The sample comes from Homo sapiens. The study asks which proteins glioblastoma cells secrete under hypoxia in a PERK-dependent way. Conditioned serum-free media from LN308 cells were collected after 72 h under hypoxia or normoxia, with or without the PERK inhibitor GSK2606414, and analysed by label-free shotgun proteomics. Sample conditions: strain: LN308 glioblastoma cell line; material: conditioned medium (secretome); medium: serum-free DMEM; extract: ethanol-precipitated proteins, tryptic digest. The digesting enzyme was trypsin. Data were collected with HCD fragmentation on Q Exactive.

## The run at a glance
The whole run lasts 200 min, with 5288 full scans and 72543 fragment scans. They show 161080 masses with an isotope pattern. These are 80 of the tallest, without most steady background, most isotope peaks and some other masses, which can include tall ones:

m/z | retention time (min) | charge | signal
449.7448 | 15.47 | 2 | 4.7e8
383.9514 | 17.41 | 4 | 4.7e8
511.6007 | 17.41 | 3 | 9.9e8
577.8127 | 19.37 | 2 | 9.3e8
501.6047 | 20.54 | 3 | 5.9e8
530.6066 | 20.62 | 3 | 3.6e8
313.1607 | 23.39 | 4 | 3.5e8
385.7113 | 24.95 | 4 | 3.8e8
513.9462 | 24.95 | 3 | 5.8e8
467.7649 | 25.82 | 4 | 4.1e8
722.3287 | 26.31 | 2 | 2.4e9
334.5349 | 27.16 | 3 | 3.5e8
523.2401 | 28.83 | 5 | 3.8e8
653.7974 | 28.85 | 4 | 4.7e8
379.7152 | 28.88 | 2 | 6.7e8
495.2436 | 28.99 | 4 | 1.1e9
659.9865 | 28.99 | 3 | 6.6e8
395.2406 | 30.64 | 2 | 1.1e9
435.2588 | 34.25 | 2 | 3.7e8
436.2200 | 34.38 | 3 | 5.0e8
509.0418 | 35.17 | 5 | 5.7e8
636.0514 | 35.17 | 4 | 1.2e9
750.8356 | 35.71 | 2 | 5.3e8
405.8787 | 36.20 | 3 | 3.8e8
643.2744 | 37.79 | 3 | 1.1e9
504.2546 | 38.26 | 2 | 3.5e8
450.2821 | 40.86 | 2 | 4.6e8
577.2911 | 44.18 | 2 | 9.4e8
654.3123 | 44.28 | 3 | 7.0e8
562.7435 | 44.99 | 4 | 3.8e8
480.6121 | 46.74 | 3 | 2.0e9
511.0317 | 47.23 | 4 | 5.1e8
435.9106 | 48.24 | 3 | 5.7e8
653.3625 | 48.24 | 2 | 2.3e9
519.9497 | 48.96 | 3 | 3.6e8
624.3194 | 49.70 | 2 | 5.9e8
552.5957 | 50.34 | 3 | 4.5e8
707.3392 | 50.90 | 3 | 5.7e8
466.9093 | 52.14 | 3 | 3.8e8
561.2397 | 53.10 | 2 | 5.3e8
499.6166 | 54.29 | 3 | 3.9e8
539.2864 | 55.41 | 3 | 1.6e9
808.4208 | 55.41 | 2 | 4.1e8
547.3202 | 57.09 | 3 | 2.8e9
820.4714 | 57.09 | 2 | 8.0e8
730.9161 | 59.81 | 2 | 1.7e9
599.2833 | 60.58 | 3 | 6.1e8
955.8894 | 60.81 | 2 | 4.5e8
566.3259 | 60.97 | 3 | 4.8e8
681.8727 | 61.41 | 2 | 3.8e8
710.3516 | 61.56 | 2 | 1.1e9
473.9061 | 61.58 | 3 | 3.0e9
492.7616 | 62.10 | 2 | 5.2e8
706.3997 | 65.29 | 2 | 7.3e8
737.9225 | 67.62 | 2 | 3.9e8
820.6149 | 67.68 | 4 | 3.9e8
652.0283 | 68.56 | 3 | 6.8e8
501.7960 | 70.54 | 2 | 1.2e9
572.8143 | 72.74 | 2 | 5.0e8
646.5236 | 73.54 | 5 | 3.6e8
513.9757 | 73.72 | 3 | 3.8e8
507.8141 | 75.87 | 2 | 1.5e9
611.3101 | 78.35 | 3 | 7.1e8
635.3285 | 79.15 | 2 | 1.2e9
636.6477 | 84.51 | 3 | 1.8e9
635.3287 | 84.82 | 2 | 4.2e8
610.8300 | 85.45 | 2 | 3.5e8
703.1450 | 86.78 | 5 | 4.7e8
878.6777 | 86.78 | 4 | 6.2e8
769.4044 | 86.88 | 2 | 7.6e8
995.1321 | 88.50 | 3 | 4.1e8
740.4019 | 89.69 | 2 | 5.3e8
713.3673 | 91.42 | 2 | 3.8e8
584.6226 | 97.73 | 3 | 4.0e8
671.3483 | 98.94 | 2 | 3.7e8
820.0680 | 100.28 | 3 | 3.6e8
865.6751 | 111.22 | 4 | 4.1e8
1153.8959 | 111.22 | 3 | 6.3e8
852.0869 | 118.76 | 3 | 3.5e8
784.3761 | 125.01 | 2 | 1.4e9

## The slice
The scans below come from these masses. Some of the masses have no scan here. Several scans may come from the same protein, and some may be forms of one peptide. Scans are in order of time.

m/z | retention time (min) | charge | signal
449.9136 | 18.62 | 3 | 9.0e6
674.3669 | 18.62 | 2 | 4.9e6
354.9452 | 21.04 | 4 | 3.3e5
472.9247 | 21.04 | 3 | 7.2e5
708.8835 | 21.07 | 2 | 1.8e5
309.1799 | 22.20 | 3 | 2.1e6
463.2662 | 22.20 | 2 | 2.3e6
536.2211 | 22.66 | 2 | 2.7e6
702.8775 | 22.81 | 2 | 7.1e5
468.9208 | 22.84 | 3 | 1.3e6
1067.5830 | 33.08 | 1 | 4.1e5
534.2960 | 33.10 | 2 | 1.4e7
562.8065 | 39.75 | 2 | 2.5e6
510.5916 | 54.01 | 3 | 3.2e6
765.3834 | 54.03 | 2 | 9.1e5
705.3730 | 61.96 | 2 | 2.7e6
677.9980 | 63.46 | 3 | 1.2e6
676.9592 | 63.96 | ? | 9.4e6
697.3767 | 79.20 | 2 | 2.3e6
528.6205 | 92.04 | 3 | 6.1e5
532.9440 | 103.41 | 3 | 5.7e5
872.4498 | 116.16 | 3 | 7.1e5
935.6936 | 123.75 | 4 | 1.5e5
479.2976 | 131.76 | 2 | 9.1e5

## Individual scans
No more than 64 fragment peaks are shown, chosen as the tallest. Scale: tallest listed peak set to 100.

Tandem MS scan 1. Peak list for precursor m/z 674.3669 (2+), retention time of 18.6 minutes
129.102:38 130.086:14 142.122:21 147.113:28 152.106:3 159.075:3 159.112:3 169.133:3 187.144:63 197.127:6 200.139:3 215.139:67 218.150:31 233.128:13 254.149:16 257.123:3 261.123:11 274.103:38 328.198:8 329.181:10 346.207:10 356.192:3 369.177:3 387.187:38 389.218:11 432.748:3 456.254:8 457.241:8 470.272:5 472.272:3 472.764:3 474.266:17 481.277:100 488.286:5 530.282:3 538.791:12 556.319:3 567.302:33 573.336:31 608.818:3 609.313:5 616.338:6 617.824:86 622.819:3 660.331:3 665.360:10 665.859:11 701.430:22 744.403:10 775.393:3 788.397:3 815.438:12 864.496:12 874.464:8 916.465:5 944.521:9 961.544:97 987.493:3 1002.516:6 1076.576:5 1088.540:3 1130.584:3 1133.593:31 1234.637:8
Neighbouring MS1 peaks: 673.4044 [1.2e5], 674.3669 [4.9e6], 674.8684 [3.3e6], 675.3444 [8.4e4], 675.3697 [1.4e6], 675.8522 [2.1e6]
Proposed peptide: ITGDPYKVQQAK - 0.99
Source protein: Far upstream element-binding protein 1 (FUBP1, Q96AE4)
Annotated peaks:
- y8++, 481.277
- y8, 961.544
- y11++, 617.824
- b2, 215.139
- a2, 187.144
- y1-H2O, 129.102
- internal TGD, 274.103
- b4, 387.187
- y10++, 567.302
- y5, 573.336
- y10, 1133.593
- y2, 218.150
- y1, 147.113
- y6, 701.430
- y4, 474.266
- b3-H2O, 254.149
- y1-NH3, 130.086
- internal PY-CO, 233.128
- y9++, 538.791
- y7, 864.496
- precursor-NH3++, 665.859
- internal PY, 261.123
- internal PYK, 389.218
- precursor-H2O++, 665.360
- internal PYKVQQ, 744.403
- y3, 346.207
- y3-NH3, 329.181
- y8-NH3, 944.521
- y11, 1234.637
- b8, 874.464
- y4-NH3, 457.241
- y3-H2O, 328.198
- y4-H2O, 456.254
- b2-H2O, 197.127
- b9, 1002.516
- y11-NH3++, 609.313
- y9, 1076.576
- internal PYKV, 488.286
- y8-NH3++, 472.764
- internal TG, 159.075
- b7, 775.393
- internal QQ, 257.123
- b10, 1130.584
- y7++, 432.748
- y9-NH3++, 530.282
- y11-H2O++, 608.818
- b4-H2O, 369.177
- internal VQQ, 356.192
- y2-H2O, 200.139

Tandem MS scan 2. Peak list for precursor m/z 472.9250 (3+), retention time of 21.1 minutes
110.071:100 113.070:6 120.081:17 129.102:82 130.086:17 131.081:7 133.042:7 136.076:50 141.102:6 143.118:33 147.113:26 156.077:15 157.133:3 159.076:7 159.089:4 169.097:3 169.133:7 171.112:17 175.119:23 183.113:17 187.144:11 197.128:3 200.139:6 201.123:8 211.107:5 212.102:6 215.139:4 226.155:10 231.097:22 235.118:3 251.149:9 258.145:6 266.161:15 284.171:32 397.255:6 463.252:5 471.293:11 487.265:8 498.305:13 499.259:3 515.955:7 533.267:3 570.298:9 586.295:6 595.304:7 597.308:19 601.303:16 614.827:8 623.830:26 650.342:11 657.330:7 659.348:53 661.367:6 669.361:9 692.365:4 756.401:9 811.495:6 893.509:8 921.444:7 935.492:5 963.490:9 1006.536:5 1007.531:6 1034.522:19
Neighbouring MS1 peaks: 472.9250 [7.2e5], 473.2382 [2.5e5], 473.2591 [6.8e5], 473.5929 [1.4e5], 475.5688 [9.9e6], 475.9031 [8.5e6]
Proposed peptide: VALRNDSYTLHK - 0.99
Source protein: 26S proteasome regulatory subunit 8 (PSMC5, P62195)
Annotated peaks:
- immonium H, 110.071
- y1-H2O, 129.102
- y11++, 659.348
- immonium Y, 136.076
- a2, 143.118
- y2, 284.171
- y10++, 623.830
- y1, 147.113
- y1-NH3, 130.086
- b2, 171.112
- y2-H2O, 266.161
- y4, 498.305
- internal TL-CO, 187.144
- y11-H2O++, 650.342
- b6, 669.361
- internal LH, 251.149
- b7, 756.401
- y10-H2O++, 614.827
- y3, 397.255
- y5, 661.367
- internal TL, 215.139
- internal TL-H2O, 197.128
- internal LRND, 499.259

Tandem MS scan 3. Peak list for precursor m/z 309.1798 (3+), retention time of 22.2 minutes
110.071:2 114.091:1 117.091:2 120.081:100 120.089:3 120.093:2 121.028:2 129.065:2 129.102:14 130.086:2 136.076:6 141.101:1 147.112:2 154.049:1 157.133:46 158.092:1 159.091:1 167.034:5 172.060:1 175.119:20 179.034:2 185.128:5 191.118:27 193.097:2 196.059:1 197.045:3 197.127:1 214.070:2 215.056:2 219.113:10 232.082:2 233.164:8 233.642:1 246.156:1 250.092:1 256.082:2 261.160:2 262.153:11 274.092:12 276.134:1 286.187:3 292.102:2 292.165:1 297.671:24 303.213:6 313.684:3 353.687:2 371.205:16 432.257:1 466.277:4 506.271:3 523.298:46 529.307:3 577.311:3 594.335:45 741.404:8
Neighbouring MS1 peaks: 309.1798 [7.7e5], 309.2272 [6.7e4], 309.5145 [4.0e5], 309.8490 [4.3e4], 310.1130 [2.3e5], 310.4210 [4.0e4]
Proposed peptide: AIFAGYKR - 0.99
Source protein: Large ribosomal subunit protein eL33 (RPL35A, P18077)
Annotated peaks:
- immonium F, 120.081
- a2, 157.133
- y4, 523.298
- y5, 594.335
- internal FA-CO, 191.118
- y5++, 297.671
- y1, 175.119
- y6++, 371.205
- y4++, 262.153
- internal FA, 219.113
- internal IF-CO, 233.164
- y6, 741.404
- immonium Y, 136.076
- y2, 303.213
- b2, 185.128
- y3, 466.277
- y4-NH3, 506.271
- y5-NH3, 577.311
- y2-NH3, 286.187
- internal IF, 261.160
- internal AG, 129.065
- y3++, 233.642
- internal FAG, 276.134
- y1-NH3, 158.092
- internal YK, 292.165

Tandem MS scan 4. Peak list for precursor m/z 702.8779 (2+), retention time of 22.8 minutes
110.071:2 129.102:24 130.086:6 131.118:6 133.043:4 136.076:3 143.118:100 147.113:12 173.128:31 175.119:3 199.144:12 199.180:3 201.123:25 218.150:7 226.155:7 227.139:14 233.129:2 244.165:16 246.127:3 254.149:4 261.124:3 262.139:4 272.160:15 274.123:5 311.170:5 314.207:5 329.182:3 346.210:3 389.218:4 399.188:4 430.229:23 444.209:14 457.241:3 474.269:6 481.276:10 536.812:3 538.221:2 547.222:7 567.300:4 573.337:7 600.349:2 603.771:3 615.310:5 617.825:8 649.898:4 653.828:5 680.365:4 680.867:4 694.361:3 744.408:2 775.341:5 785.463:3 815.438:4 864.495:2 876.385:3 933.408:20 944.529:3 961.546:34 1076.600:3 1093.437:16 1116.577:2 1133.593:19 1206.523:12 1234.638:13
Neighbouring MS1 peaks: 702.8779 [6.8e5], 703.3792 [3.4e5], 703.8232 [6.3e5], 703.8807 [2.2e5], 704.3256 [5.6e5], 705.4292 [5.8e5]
Compared with scan 1, this peptide measures about 57.02 Da heavier. Recurring here: scan 1's y5, y7, y8, y8++, y10, y10++, y11 and y11++. Shifted by that mass: scan 1's b2 to 272.160, b4 to 444.209.
Proposed peptide: [Carbamidomethyl]-ITGDPYKVQQAK - 0.85
Source protein: Far upstream element-binding protein 1 (FUBP1, Q96AE4)
Annotated peaks:
- a1, 143.118
- y8, 961.546
- y2-NH3, 201.123
- y1-H2O, 129.102
- y10, 1133.593
- a2, 244.165
- b2, 272.160
- b4, 444.209
- y11, 1234.638
- y1, 147.113
- y8++, 481.276
- y11++, 617.825
- y5, 573.337
- y2, 218.150
- y1-NH3, 130.086
- y4, 474.269
- b3-H2O, 311.170
- internal PYK, 389.218
- b2-H2O, 254.149
- y10++, 567.300
- b3, 329.182
- y4-NH3, 457.241
- y8-NH3, 944.529
- immonium Y, 136.076
- precursor-NH3++, 694.361
- y3, 346.210
- internal PY, 261.124
- internal PY-CO, 233.129
- y7, 864.495
- internal PYKVQQ, 744.408
- y10-NH3, 1116.577

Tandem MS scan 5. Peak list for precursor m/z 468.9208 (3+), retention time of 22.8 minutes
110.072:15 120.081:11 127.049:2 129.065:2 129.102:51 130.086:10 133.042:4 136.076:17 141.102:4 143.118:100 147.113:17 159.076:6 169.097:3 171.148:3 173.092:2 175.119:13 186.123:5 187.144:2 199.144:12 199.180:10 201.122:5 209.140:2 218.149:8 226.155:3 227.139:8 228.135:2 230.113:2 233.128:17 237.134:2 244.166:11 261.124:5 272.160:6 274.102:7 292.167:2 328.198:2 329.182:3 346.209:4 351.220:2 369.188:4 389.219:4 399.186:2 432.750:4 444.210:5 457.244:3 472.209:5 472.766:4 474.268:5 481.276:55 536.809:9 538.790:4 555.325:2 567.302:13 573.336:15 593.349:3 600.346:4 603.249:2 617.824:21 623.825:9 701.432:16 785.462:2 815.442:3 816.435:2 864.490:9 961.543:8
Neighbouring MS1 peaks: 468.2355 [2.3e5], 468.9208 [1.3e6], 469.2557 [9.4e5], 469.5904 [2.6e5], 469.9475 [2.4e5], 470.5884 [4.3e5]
Same neutral mass as scan 4, in a different charge state and at about the same time. Shared peaks include that scan's y3, y4, y5, y7, y8, y8++, y10++ and y11++.
Proposed peptide: [Carbamidomethyl]-ITGDPYKVQQAK - 0.90
Source protein: Far upstream element-binding protein 1 (FUBP1, Q96AE4)
Annotated peaks:
- a1, 143.118
- y8++, 481.276
- y1-H2O, 129.102
- y11++, 617.824
- immonium Y, 136.076
- internal PY-CO, 233.128
- y1, 147.113
- y6, 701.432
- y5, 573.336
- y10++, 567.302
- a2, 244.166
- y1-NH3, 130.086
- y7, 864.490
- y8, 961.543
- y2, 218.149
- internal TGD, 274.102
- internal TG, 159.076
- b2, 272.160
- b4, 444.210
- internal PY, 261.124
- y2-NH3, 201.122
- y4, 474.268
- y7++, 432.750
- y8-NH3++, 472.766
- y9++, 538.790
- y3, 346.209
- internal PYK, 389.219
- y4-NH3, 457.244
- b3, 329.182
- y3-H2O, 328.198
- internal VQ, 228.135
- y6++, 351.220
- internal YK, 292.167

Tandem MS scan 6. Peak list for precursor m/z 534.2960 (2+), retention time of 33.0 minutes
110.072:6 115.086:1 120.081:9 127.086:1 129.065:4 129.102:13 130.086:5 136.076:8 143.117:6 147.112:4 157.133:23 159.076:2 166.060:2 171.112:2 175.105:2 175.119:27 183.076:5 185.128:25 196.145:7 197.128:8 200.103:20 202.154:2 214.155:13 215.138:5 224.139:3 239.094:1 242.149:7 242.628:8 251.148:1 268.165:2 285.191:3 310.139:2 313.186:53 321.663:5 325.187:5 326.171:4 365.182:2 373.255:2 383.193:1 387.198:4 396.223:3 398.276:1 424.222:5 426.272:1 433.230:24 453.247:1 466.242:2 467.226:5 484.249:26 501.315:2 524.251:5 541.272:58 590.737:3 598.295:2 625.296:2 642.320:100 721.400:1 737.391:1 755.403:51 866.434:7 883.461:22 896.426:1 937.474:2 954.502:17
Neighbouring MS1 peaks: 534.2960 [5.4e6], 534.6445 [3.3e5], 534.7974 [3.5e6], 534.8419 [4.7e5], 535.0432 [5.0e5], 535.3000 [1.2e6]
Proposed peptide: IAQITGPPDR - 0.99
Source protein: Far upstream element-binding protein 1 (FUBP1, Q96AE4)
Annotated peaks:
- y6, 642.320
- y5, 541.272
- b3, 313.186
- y7, 755.403
- y1, 175.119
- y4, 484.249
- b2, 185.128
- y8-H2O++, 433.230
- a2, 157.133
- y8, 883.461
- internal AQ, 200.103
- y9, 954.502
- internal QI-CO, 214.155
- internal IT-H2O, 197.128
- y8-NH3, 866.434
- internal QI, 242.149
- y6++, 321.663
- y5-NH3, 524.251
- internal IT, 215.138
- y4-NH3, 467.226
- y3, 387.198
- a3, 285.191
- y4-H2O, 466.242
- y9-NH3, 937.474
- internal TG, 159.076
- y6-NH3, 625.296
- internal PPD, 310.139
- a4, 398.276
- y7-H2O, 737.391
- b4, 426.272

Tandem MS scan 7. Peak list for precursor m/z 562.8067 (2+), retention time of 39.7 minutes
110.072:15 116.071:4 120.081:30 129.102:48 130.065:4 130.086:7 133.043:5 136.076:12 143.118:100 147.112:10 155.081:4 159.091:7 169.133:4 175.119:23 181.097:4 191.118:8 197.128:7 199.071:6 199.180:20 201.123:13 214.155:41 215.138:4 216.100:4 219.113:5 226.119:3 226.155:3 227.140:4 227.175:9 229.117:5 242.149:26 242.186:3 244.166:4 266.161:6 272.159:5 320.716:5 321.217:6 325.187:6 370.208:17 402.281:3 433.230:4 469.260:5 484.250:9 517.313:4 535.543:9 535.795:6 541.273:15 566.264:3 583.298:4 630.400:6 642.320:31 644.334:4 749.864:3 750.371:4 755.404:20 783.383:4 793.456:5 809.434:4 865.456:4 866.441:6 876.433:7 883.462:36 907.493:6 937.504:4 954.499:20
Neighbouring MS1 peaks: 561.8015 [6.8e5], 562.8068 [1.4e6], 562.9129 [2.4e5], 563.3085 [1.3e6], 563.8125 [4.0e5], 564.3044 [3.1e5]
Against scan 6, this peptide measures about 57.02 Da heavier. The peaks in common include scan 6's y1, y4, y5, y6, y7, y8 and y9. Shifted by that mass: that scan's b2 to 242.149, b3 to 370.208.
Proposed peptide: [Carbamidomethyl]-IAQITGPPDR - 0.80
Source protein: Far upstream element-binding protein 1 (FUBP1, Q96AE4), if the peptide is right
Annotated peaks:
- a1, 143.118
- a2, 214.155
- y8, 883.462
- y6, 642.320
- b2, 242.149
- y1, 175.119
- y7, 755.404
- y9, 954.499
- b3, 370.208
- y5, 541.273
- y4, 484.250
- internal IT-H2O, 197.128
- y8-NH3, 866.441
- internal ITG, 272.159
- internal GP, 155.081
- y8-H2O++, 433.230
- internal IT, 215.138
- y8-H2O, 865.456

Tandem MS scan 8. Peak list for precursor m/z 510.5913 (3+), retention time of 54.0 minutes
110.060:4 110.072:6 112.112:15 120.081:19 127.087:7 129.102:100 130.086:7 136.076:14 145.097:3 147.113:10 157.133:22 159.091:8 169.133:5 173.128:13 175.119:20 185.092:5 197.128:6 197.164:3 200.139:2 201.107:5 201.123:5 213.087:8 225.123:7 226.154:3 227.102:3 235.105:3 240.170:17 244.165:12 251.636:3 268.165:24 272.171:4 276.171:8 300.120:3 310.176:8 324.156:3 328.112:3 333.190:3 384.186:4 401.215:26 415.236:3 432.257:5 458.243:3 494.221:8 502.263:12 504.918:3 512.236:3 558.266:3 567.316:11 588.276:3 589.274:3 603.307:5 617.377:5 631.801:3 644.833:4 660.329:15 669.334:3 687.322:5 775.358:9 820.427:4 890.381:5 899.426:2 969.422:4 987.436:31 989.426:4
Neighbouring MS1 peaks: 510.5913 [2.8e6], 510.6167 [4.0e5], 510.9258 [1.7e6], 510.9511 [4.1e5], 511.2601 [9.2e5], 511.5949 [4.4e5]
Proposed peptide: [Delta:H(2)C(2)]-IQFKPDDGTTPER - 0.90
Source protein: Far upstream element-binding protein 1 (FUBP1, Q96AE4)
Annotated peaks:
- y9, 987.436
- y3, 401.215
- b2, 268.165
- y1, 175.119
- immonium F, 120.081
- a2, 240.170
- a1, 112.112
- y6, 660.329
- y4, 502.263
- y7, 775.358
- internal FK, 276.171
- y9++, 494.221
- internal PD, 213.087
- internal PD-CO, 185.092
- y8, 890.381
- y5, 603.307
- y12-NH3++, 687.322
- b4++, 272.171
- y3-NH3, 384.186
- y9-H2O, 969.422
- precursor-NH3+++, 504.918
- y10++, 558.266
- internal KP, 226.154
- y11++, 631.801
- b3, 415.236
- internal PDD, 328.112
- internal PE, 227.102
- y4++, 251.636

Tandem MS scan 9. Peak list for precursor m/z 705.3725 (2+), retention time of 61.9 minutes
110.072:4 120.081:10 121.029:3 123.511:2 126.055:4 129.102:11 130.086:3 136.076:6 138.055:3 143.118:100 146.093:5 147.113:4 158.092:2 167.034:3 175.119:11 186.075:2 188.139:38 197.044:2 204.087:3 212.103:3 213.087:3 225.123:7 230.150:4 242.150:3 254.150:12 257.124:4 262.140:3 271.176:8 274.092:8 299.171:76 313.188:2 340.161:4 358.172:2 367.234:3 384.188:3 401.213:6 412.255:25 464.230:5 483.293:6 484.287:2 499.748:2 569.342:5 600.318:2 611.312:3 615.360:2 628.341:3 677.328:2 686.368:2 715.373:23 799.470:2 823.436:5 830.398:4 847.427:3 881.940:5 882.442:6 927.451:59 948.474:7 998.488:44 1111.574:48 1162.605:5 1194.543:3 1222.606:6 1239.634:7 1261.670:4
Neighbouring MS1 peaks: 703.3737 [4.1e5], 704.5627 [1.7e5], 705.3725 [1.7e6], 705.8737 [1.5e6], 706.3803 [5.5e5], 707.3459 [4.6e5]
Proposed peptide: [Carbamidomethyl]-IQIAPDSGGLPER - 0.85
Source protein: Far upstream element-binding protein 1 (FUBP1, Q96AE4)
Annotated peaks:
- a1, 143.118
- b2, 299.171
- y9, 927.451
- y11, 1111.574
- y10, 998.488
- b3, 412.255
- y7, 715.373
- y1, 175.119
- a2, 271.176
- y12, 1239.634
- b4, 483.293
- y3, 401.213
- y12-NH3, 1222.606
- y9++, 464.230
- y8, 830.398
- internal QI, 242.150
- y6-NH3, 611.312
- y6, 628.341
- y3-NH3, 384.188
- internal PD, 213.087
- internal QIA, 313.188
- y1-NH3, 158.092
- y10++, 499.748

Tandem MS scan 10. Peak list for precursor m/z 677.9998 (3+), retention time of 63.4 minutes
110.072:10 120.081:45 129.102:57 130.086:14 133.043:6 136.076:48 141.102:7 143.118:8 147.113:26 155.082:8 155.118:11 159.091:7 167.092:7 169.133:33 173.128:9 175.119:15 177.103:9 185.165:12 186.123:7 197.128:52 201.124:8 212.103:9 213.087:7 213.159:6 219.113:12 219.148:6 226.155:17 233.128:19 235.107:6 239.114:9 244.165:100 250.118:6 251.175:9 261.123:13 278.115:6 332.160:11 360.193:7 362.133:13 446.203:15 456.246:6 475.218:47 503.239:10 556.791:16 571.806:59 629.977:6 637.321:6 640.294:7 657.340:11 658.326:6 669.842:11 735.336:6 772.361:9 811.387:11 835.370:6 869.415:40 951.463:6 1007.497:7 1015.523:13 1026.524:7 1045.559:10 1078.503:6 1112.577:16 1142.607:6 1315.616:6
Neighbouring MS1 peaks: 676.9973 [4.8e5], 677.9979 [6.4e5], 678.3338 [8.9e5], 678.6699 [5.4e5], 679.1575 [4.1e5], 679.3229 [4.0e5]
Proposed peptide: [Delta:H(2)C(2)]-LGYDPYANPPNYGKPDPK - 0.90
Source protein: Protein-tyrosine sulfotransferase 1 (TPST1, O60507)
Annotated peaks:
- y2, 244.165
- y1-H2O, 129.102
- b2, 197.128
- immonium Y, 136.076
- b4, 475.218
- a2, 169.133
- y1, 147.113
- y2-H2O, 226.155
- y10, 1112.577
- y10++, 556.791
- internal PYAN, 446.203
- y1-NH3, 130.086
- y9, 1015.523
- internal PYA, 332.160
- internal PPNYGK, 657.340
- b3, 360.193
- y4, 456.246
- b6, 735.336

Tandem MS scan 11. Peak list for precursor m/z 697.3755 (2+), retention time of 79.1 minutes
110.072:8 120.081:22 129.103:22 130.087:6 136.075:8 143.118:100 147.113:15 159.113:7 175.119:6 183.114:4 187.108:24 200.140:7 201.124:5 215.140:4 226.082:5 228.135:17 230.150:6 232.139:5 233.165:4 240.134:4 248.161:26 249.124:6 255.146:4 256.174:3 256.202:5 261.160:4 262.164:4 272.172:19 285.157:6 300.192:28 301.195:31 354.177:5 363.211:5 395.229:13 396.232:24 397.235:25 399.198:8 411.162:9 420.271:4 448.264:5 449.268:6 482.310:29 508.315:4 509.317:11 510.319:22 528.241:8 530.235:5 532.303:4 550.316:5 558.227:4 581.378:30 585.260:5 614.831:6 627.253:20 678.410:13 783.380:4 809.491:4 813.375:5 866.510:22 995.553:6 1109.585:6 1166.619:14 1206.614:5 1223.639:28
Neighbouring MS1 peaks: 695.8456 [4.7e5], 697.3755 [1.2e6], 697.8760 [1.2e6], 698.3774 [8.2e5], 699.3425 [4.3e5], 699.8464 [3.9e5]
Proposed peptide: [Carbamidomethyl]-IGGNEGIDVPIPR - 0.85
Source protein: Far upstream element-binding protein 1 (FUBP1, Q96AE4)
Annotated peaks:
- a1, 143.118
- y5, 581.378
- y4, 482.310
- y12, 1223.639
- y8, 866.510
- y2, 272.172
- b2, 228.135
- y11, 1166.619
- b5, 528.241
- b4, 399.198
- a2, 200.140
- b3, 285.157
- y9, 995.553
- y1, 175.119
- b6, 585.260
- y12-NH3, 1206.614
- b8, 813.375
- y7, 809.491
- y2-NH3, 255.146

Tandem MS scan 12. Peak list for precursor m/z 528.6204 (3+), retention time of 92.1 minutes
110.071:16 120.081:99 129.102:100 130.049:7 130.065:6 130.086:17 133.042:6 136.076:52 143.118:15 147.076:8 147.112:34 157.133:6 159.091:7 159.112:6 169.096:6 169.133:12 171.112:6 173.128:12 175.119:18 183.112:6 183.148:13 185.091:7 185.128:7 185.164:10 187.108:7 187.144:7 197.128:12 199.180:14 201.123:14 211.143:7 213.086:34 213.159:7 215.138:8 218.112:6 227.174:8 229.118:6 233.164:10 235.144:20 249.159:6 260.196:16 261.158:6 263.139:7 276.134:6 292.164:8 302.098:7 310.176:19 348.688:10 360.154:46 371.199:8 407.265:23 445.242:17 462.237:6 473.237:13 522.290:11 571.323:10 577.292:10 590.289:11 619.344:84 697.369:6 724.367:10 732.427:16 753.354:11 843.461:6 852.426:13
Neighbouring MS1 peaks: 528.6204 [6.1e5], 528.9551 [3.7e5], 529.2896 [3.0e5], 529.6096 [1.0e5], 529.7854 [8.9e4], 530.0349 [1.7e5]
Proposed peptide: VYKGEFQLPDFLK - 0.99
Source protein: Protein-tyrosine sulfotransferase 1 (TPST1, O60507)
Annotated peaks:
- y1-H2O, 129.102
- immonium F, 120.081
- y5, 619.344
- immonium Y, 136.076
- internal PDF, 360.154
- y1, 147.112
- internal PD, 213.086
- y3, 407.265
- a2, 235.144
- y5++, 310.176
- y1-NH3, 130.086
- y2, 260.196
- y6, 732.427
- internal LP-CO, 183.148
- internal LPDF, 473.237
- b7, 852.426
- y4, 522.290
- b6, 724.367
- internal FL-CO, 233.164
- b5, 577.292
- internal YK, 292.164
- internal PD-CO, 185.091
- b2, 263.139
- internal LP, 211.143
- internal FQ, 276.134
- internal FL, 261.158
- internal KGEF, 462.237
- y7-NH3, 843.461

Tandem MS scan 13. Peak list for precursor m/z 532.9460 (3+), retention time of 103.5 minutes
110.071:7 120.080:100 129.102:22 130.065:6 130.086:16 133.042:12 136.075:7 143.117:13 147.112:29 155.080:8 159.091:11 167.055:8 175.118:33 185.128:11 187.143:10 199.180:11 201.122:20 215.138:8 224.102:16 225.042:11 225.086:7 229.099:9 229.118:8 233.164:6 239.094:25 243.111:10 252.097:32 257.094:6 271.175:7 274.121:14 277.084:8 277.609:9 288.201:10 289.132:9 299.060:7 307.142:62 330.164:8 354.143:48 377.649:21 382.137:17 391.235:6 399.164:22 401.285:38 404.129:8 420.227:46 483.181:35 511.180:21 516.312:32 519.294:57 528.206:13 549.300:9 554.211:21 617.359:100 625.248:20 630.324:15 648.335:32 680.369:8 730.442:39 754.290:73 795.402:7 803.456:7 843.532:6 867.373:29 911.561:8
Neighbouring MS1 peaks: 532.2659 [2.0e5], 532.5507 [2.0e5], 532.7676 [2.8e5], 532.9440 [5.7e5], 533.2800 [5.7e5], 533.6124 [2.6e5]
Proposed peptide: C[Carbamidomethyl]QH[Carbamidomethyl]AAEIITDLLR - 0.50 or [Carbamidomethyl]-C[Carbamidomethyl]QHAAEIITDLLR - 0.20
Localization is not certain.
Source protein: Far upstream element-binding protein 1 (FUBP1, Q96AE4), if the peptide is right
Annotated peaks, taking the likeliest candidate:
- y5, 617.359
- b6, 754.290
- y6, 730.442
- y3, 401.285
- y1, 175.118
- y4, 516.312
- b7, 867.373
- b6++, 377.649
- b4, 554.211
- b5, 625.248
- a1, 133.042
- y2, 288.201
- b4++, 277.609
- internal ITD, 330.164
- immonium H, 110.071
- y2-NH3, 271.175
- y7, 843.532

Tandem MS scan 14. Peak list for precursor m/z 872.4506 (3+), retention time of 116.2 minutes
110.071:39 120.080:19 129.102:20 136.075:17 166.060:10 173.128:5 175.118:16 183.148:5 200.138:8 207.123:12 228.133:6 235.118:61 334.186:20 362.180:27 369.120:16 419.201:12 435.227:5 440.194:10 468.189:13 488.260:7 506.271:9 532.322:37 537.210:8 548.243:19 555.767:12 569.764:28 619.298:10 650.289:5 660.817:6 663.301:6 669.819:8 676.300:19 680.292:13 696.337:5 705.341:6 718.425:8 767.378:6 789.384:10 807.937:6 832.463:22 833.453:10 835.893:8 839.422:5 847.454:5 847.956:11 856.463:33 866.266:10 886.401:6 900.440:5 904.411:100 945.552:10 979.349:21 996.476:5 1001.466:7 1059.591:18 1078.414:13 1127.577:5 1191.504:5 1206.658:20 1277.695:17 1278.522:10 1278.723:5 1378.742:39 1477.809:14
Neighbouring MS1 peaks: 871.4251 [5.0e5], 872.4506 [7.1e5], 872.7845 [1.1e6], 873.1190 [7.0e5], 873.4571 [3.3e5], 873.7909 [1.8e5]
Proposed peptide: [Gln->pyro-Glu]-QIHGEQLDPHVTAFNLNSVPFIR - 0.99
Source protein: Oncostatin-M-specific receptor subunit beta (OSMR, Q99650)
Annotated peaks:
- b8, 904.411
- internal PH, 235.118
- y12, 1378.742
- immonium H, 110.071
- y4, 532.322
- y15++, 856.463
- b10++, 569.764
- b3, 362.180
- y7, 832.463
- y10, 1206.658
- a3, 334.186
- immonium F, 120.080
- b5, 548.243
- b6, 676.300
- y9, 1059.591
- y11, 1277.695
- y1, 175.118
- y13, 1477.809
- internal PH-CO, 207.123
- b4, 419.201
- y15-NH3++, 847.956
- b7, 789.384
- y8, 945.552
- b11++, 619.298
- internal PHVTA, 506.271
- y6, 718.425
- b15++, 835.893
- internal NL-CO, 200.138
- b12++, 669.819
- b9, 1001.466
- internal NL, 228.133
- b13++, 705.341
- b12-H2O++, 660.817
- b8-H2O, 886.401
- y14++, 807.937
- b13-H2O++, 696.337
- y20++, 1127.577
- y15-H2O++, 847.454

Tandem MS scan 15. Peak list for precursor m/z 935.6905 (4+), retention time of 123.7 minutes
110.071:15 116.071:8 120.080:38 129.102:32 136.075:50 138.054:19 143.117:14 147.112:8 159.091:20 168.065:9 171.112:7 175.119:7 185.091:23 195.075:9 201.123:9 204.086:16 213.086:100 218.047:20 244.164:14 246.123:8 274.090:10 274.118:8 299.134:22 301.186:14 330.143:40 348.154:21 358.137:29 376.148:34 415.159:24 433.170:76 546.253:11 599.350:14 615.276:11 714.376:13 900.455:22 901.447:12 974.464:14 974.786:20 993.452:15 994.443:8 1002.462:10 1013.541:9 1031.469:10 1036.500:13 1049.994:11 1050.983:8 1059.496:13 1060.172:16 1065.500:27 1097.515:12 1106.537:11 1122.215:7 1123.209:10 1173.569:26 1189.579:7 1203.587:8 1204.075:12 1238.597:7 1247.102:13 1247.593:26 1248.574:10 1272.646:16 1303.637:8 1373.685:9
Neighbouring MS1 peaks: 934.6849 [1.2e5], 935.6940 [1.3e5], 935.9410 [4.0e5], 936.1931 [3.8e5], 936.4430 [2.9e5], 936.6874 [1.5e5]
Proposed peptide: [Delta:H(2)C(2)]-EGYGLSWNSNLSGHLLSASDDHTVC[Carbamidomethyl]LWDINAGPK - 0.85
Source protein: Histone-binding protein RBBP7 (RBBP7, Q16576)
Annotated peaks:
- b2, 213.086
- b4, 433.170
- immonium Y, 136.075
- b3, 376.148
- y1-H2O, 129.102
- b3-H2O, 358.137
- y29+++, 1065.500
- y23++ isotope, 1247.593
- y10, 1173.569
- b4-H2O, 415.159
- a2, 185.091
- y8, 900.455
- a3, 348.154
- immonium W, 159.091
- y11, 1272.646
- y18++, 993.452
- immonium H, 110.071
- y27+++, 974.464
- y2, 244.164
- internal GL-CO, 143.117
- y6, 599.350
- y3, 301.186
- y23++, 1247.102
- y28+++, 1036.500
- y7, 714.376
- b5, 546.253
- y19++, 1049.994
- y20++, 1106.537
- b6-H2O, 615.276
- y9, 1013.541
- y12, 1373.685
- b2-H2O, 195.075
- internal LS, 201.123
- y1, 147.112
- internal SW-CO, 246.123
- internal SW, 274.118
- y22++, 1203.587
- y24++, 1303.637
- internal GL, 171.112
- y31+++, 1122.215

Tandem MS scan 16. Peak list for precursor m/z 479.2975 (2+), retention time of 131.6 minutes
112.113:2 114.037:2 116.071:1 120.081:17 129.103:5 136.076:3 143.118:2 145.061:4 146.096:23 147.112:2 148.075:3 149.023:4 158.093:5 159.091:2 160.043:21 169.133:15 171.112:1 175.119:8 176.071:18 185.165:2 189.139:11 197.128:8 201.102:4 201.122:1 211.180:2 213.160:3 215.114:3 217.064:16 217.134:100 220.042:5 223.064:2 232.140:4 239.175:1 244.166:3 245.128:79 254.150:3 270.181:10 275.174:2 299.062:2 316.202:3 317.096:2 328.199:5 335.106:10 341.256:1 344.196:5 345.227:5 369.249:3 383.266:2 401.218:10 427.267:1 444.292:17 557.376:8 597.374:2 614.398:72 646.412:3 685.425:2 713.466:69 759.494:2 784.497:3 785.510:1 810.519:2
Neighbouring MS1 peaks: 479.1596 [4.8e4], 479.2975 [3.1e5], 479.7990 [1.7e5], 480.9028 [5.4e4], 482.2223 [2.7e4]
Proposed peptide: [Delta:H(2)C(2)]-FAVGIVIGR - 0.80
Source protein: Far upstream element-binding protein 1 (FUBP1, Q96AE4) (or a close relative), if the peptide is right
Annotated peaks:
- a2, 217.134
- b2, 245.128
- y6, 614.398
- y7, 713.466
- a1, 146.096
- y4, 444.292
- immonium F, 120.081
- internal VGI, 270.181
- b4, 401.218
- y5, 557.376
- y1, 175.119
- b3, 344.196
- y3, 345.227
- y1-NH3, 158.093
- y3-NH3, 328.199
- y2, 232.140
- y2-NH3, 215.114
- internal IV, 213.160
- internal VGIV, 369.249
- a3, 316.202
- y8, 784.497
- internal AV-CO, 143.118
- internal IV-CO, 185.165
- y6-NH3, 597.374
- internal GIVI, 383.266
- y4-NH3, 427.267
- internal AV, 171.112

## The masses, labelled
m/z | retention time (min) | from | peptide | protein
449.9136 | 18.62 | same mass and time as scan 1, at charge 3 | ITGDPYKVQQAK | FUBP1
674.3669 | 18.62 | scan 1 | ITGDPYKVQQAK | FUBP1
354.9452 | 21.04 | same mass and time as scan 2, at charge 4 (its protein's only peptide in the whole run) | VALRNDSYTLHK | PSMC5 (rests on one peptide)
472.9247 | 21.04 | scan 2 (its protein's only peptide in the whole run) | VALRNDSYTLHK | PSMC5 (rests on one peptide)
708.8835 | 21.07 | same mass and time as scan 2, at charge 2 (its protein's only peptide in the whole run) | VALRNDSYTLHK | PSMC5 (rests on one peptide)
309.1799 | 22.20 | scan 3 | AIFAGYKR | RPL35A
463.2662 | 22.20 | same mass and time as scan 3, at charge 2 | AIFAGYKR | RPL35A
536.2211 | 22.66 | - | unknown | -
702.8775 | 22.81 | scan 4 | [Carbamidomethyl]-ITGDPYKVQQAK | FUBP1
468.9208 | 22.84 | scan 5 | [Carbamidomethyl]-ITGDPYKVQQAK | FUBP1
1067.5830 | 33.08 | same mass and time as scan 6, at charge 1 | IAQITGPPDR | FUBP1
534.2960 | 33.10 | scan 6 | IAQITGPPDR | FUBP1
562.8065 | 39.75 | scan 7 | [Carbamidomethyl]-IAQITGPPDR (uncertain) | FUBP1, if the peptide is right
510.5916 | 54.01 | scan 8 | [Delta:H(2)C(2)]-IQFKPDDGTTPER | FUBP1
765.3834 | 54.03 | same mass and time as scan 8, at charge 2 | [Delta:H(2)C(2)]-IQFKPDDGTTPER | FUBP1
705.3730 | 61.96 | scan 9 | [Carbamidomethyl]-IQIAPDSGGLPER | FUBP1
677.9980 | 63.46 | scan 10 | [Delta:H(2)C(2)]-LGYDPYANPPNYGKPDPK | TPST1
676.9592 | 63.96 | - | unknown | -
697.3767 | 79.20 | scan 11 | [Carbamidomethyl]-IGGNEGIDVPIPR | FUBP1
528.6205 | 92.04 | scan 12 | VYKGEFQLPDFLK | TPST1
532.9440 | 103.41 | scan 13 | C[Carbamidomethyl]QH[Carbamidomethyl]AAEIITDLLR (uncertain) | FUBP1, if the peptide is right
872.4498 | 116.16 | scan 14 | [Gln->pyro-Glu]-QIHGEQLDPHVTAFNLNSVPFIR | OSMR
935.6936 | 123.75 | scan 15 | [Delta:H(2)C(2)]-EGYGLSWNSNLSGHLLSASDDHTVC[Carbamidomethyl]LWDINAGPK | RBBP7
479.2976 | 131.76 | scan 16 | [Delta:H(2)C(2)]-FAVGIVIGR (uncertain) | FUBP1 (or a close relative), if the peptide is right

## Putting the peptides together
- Scans 1, 4, 5, 6, 8, 9 and 11: 5 peptides of Far upstream element-binding protein 1 (FUBP1, Q96AE4). These scans cover residues 134-146, 237-248, 272-284 and 309-331 of its 644 residues. Scans 7, 13 and 16 may belong here too.
- Scans 10 and 12: 2 peptides of Protein-tyrosine sulfotransferase 1 (TPST1, O60507). These scans cover residues 324-341 and 349-361 of its 370 residues.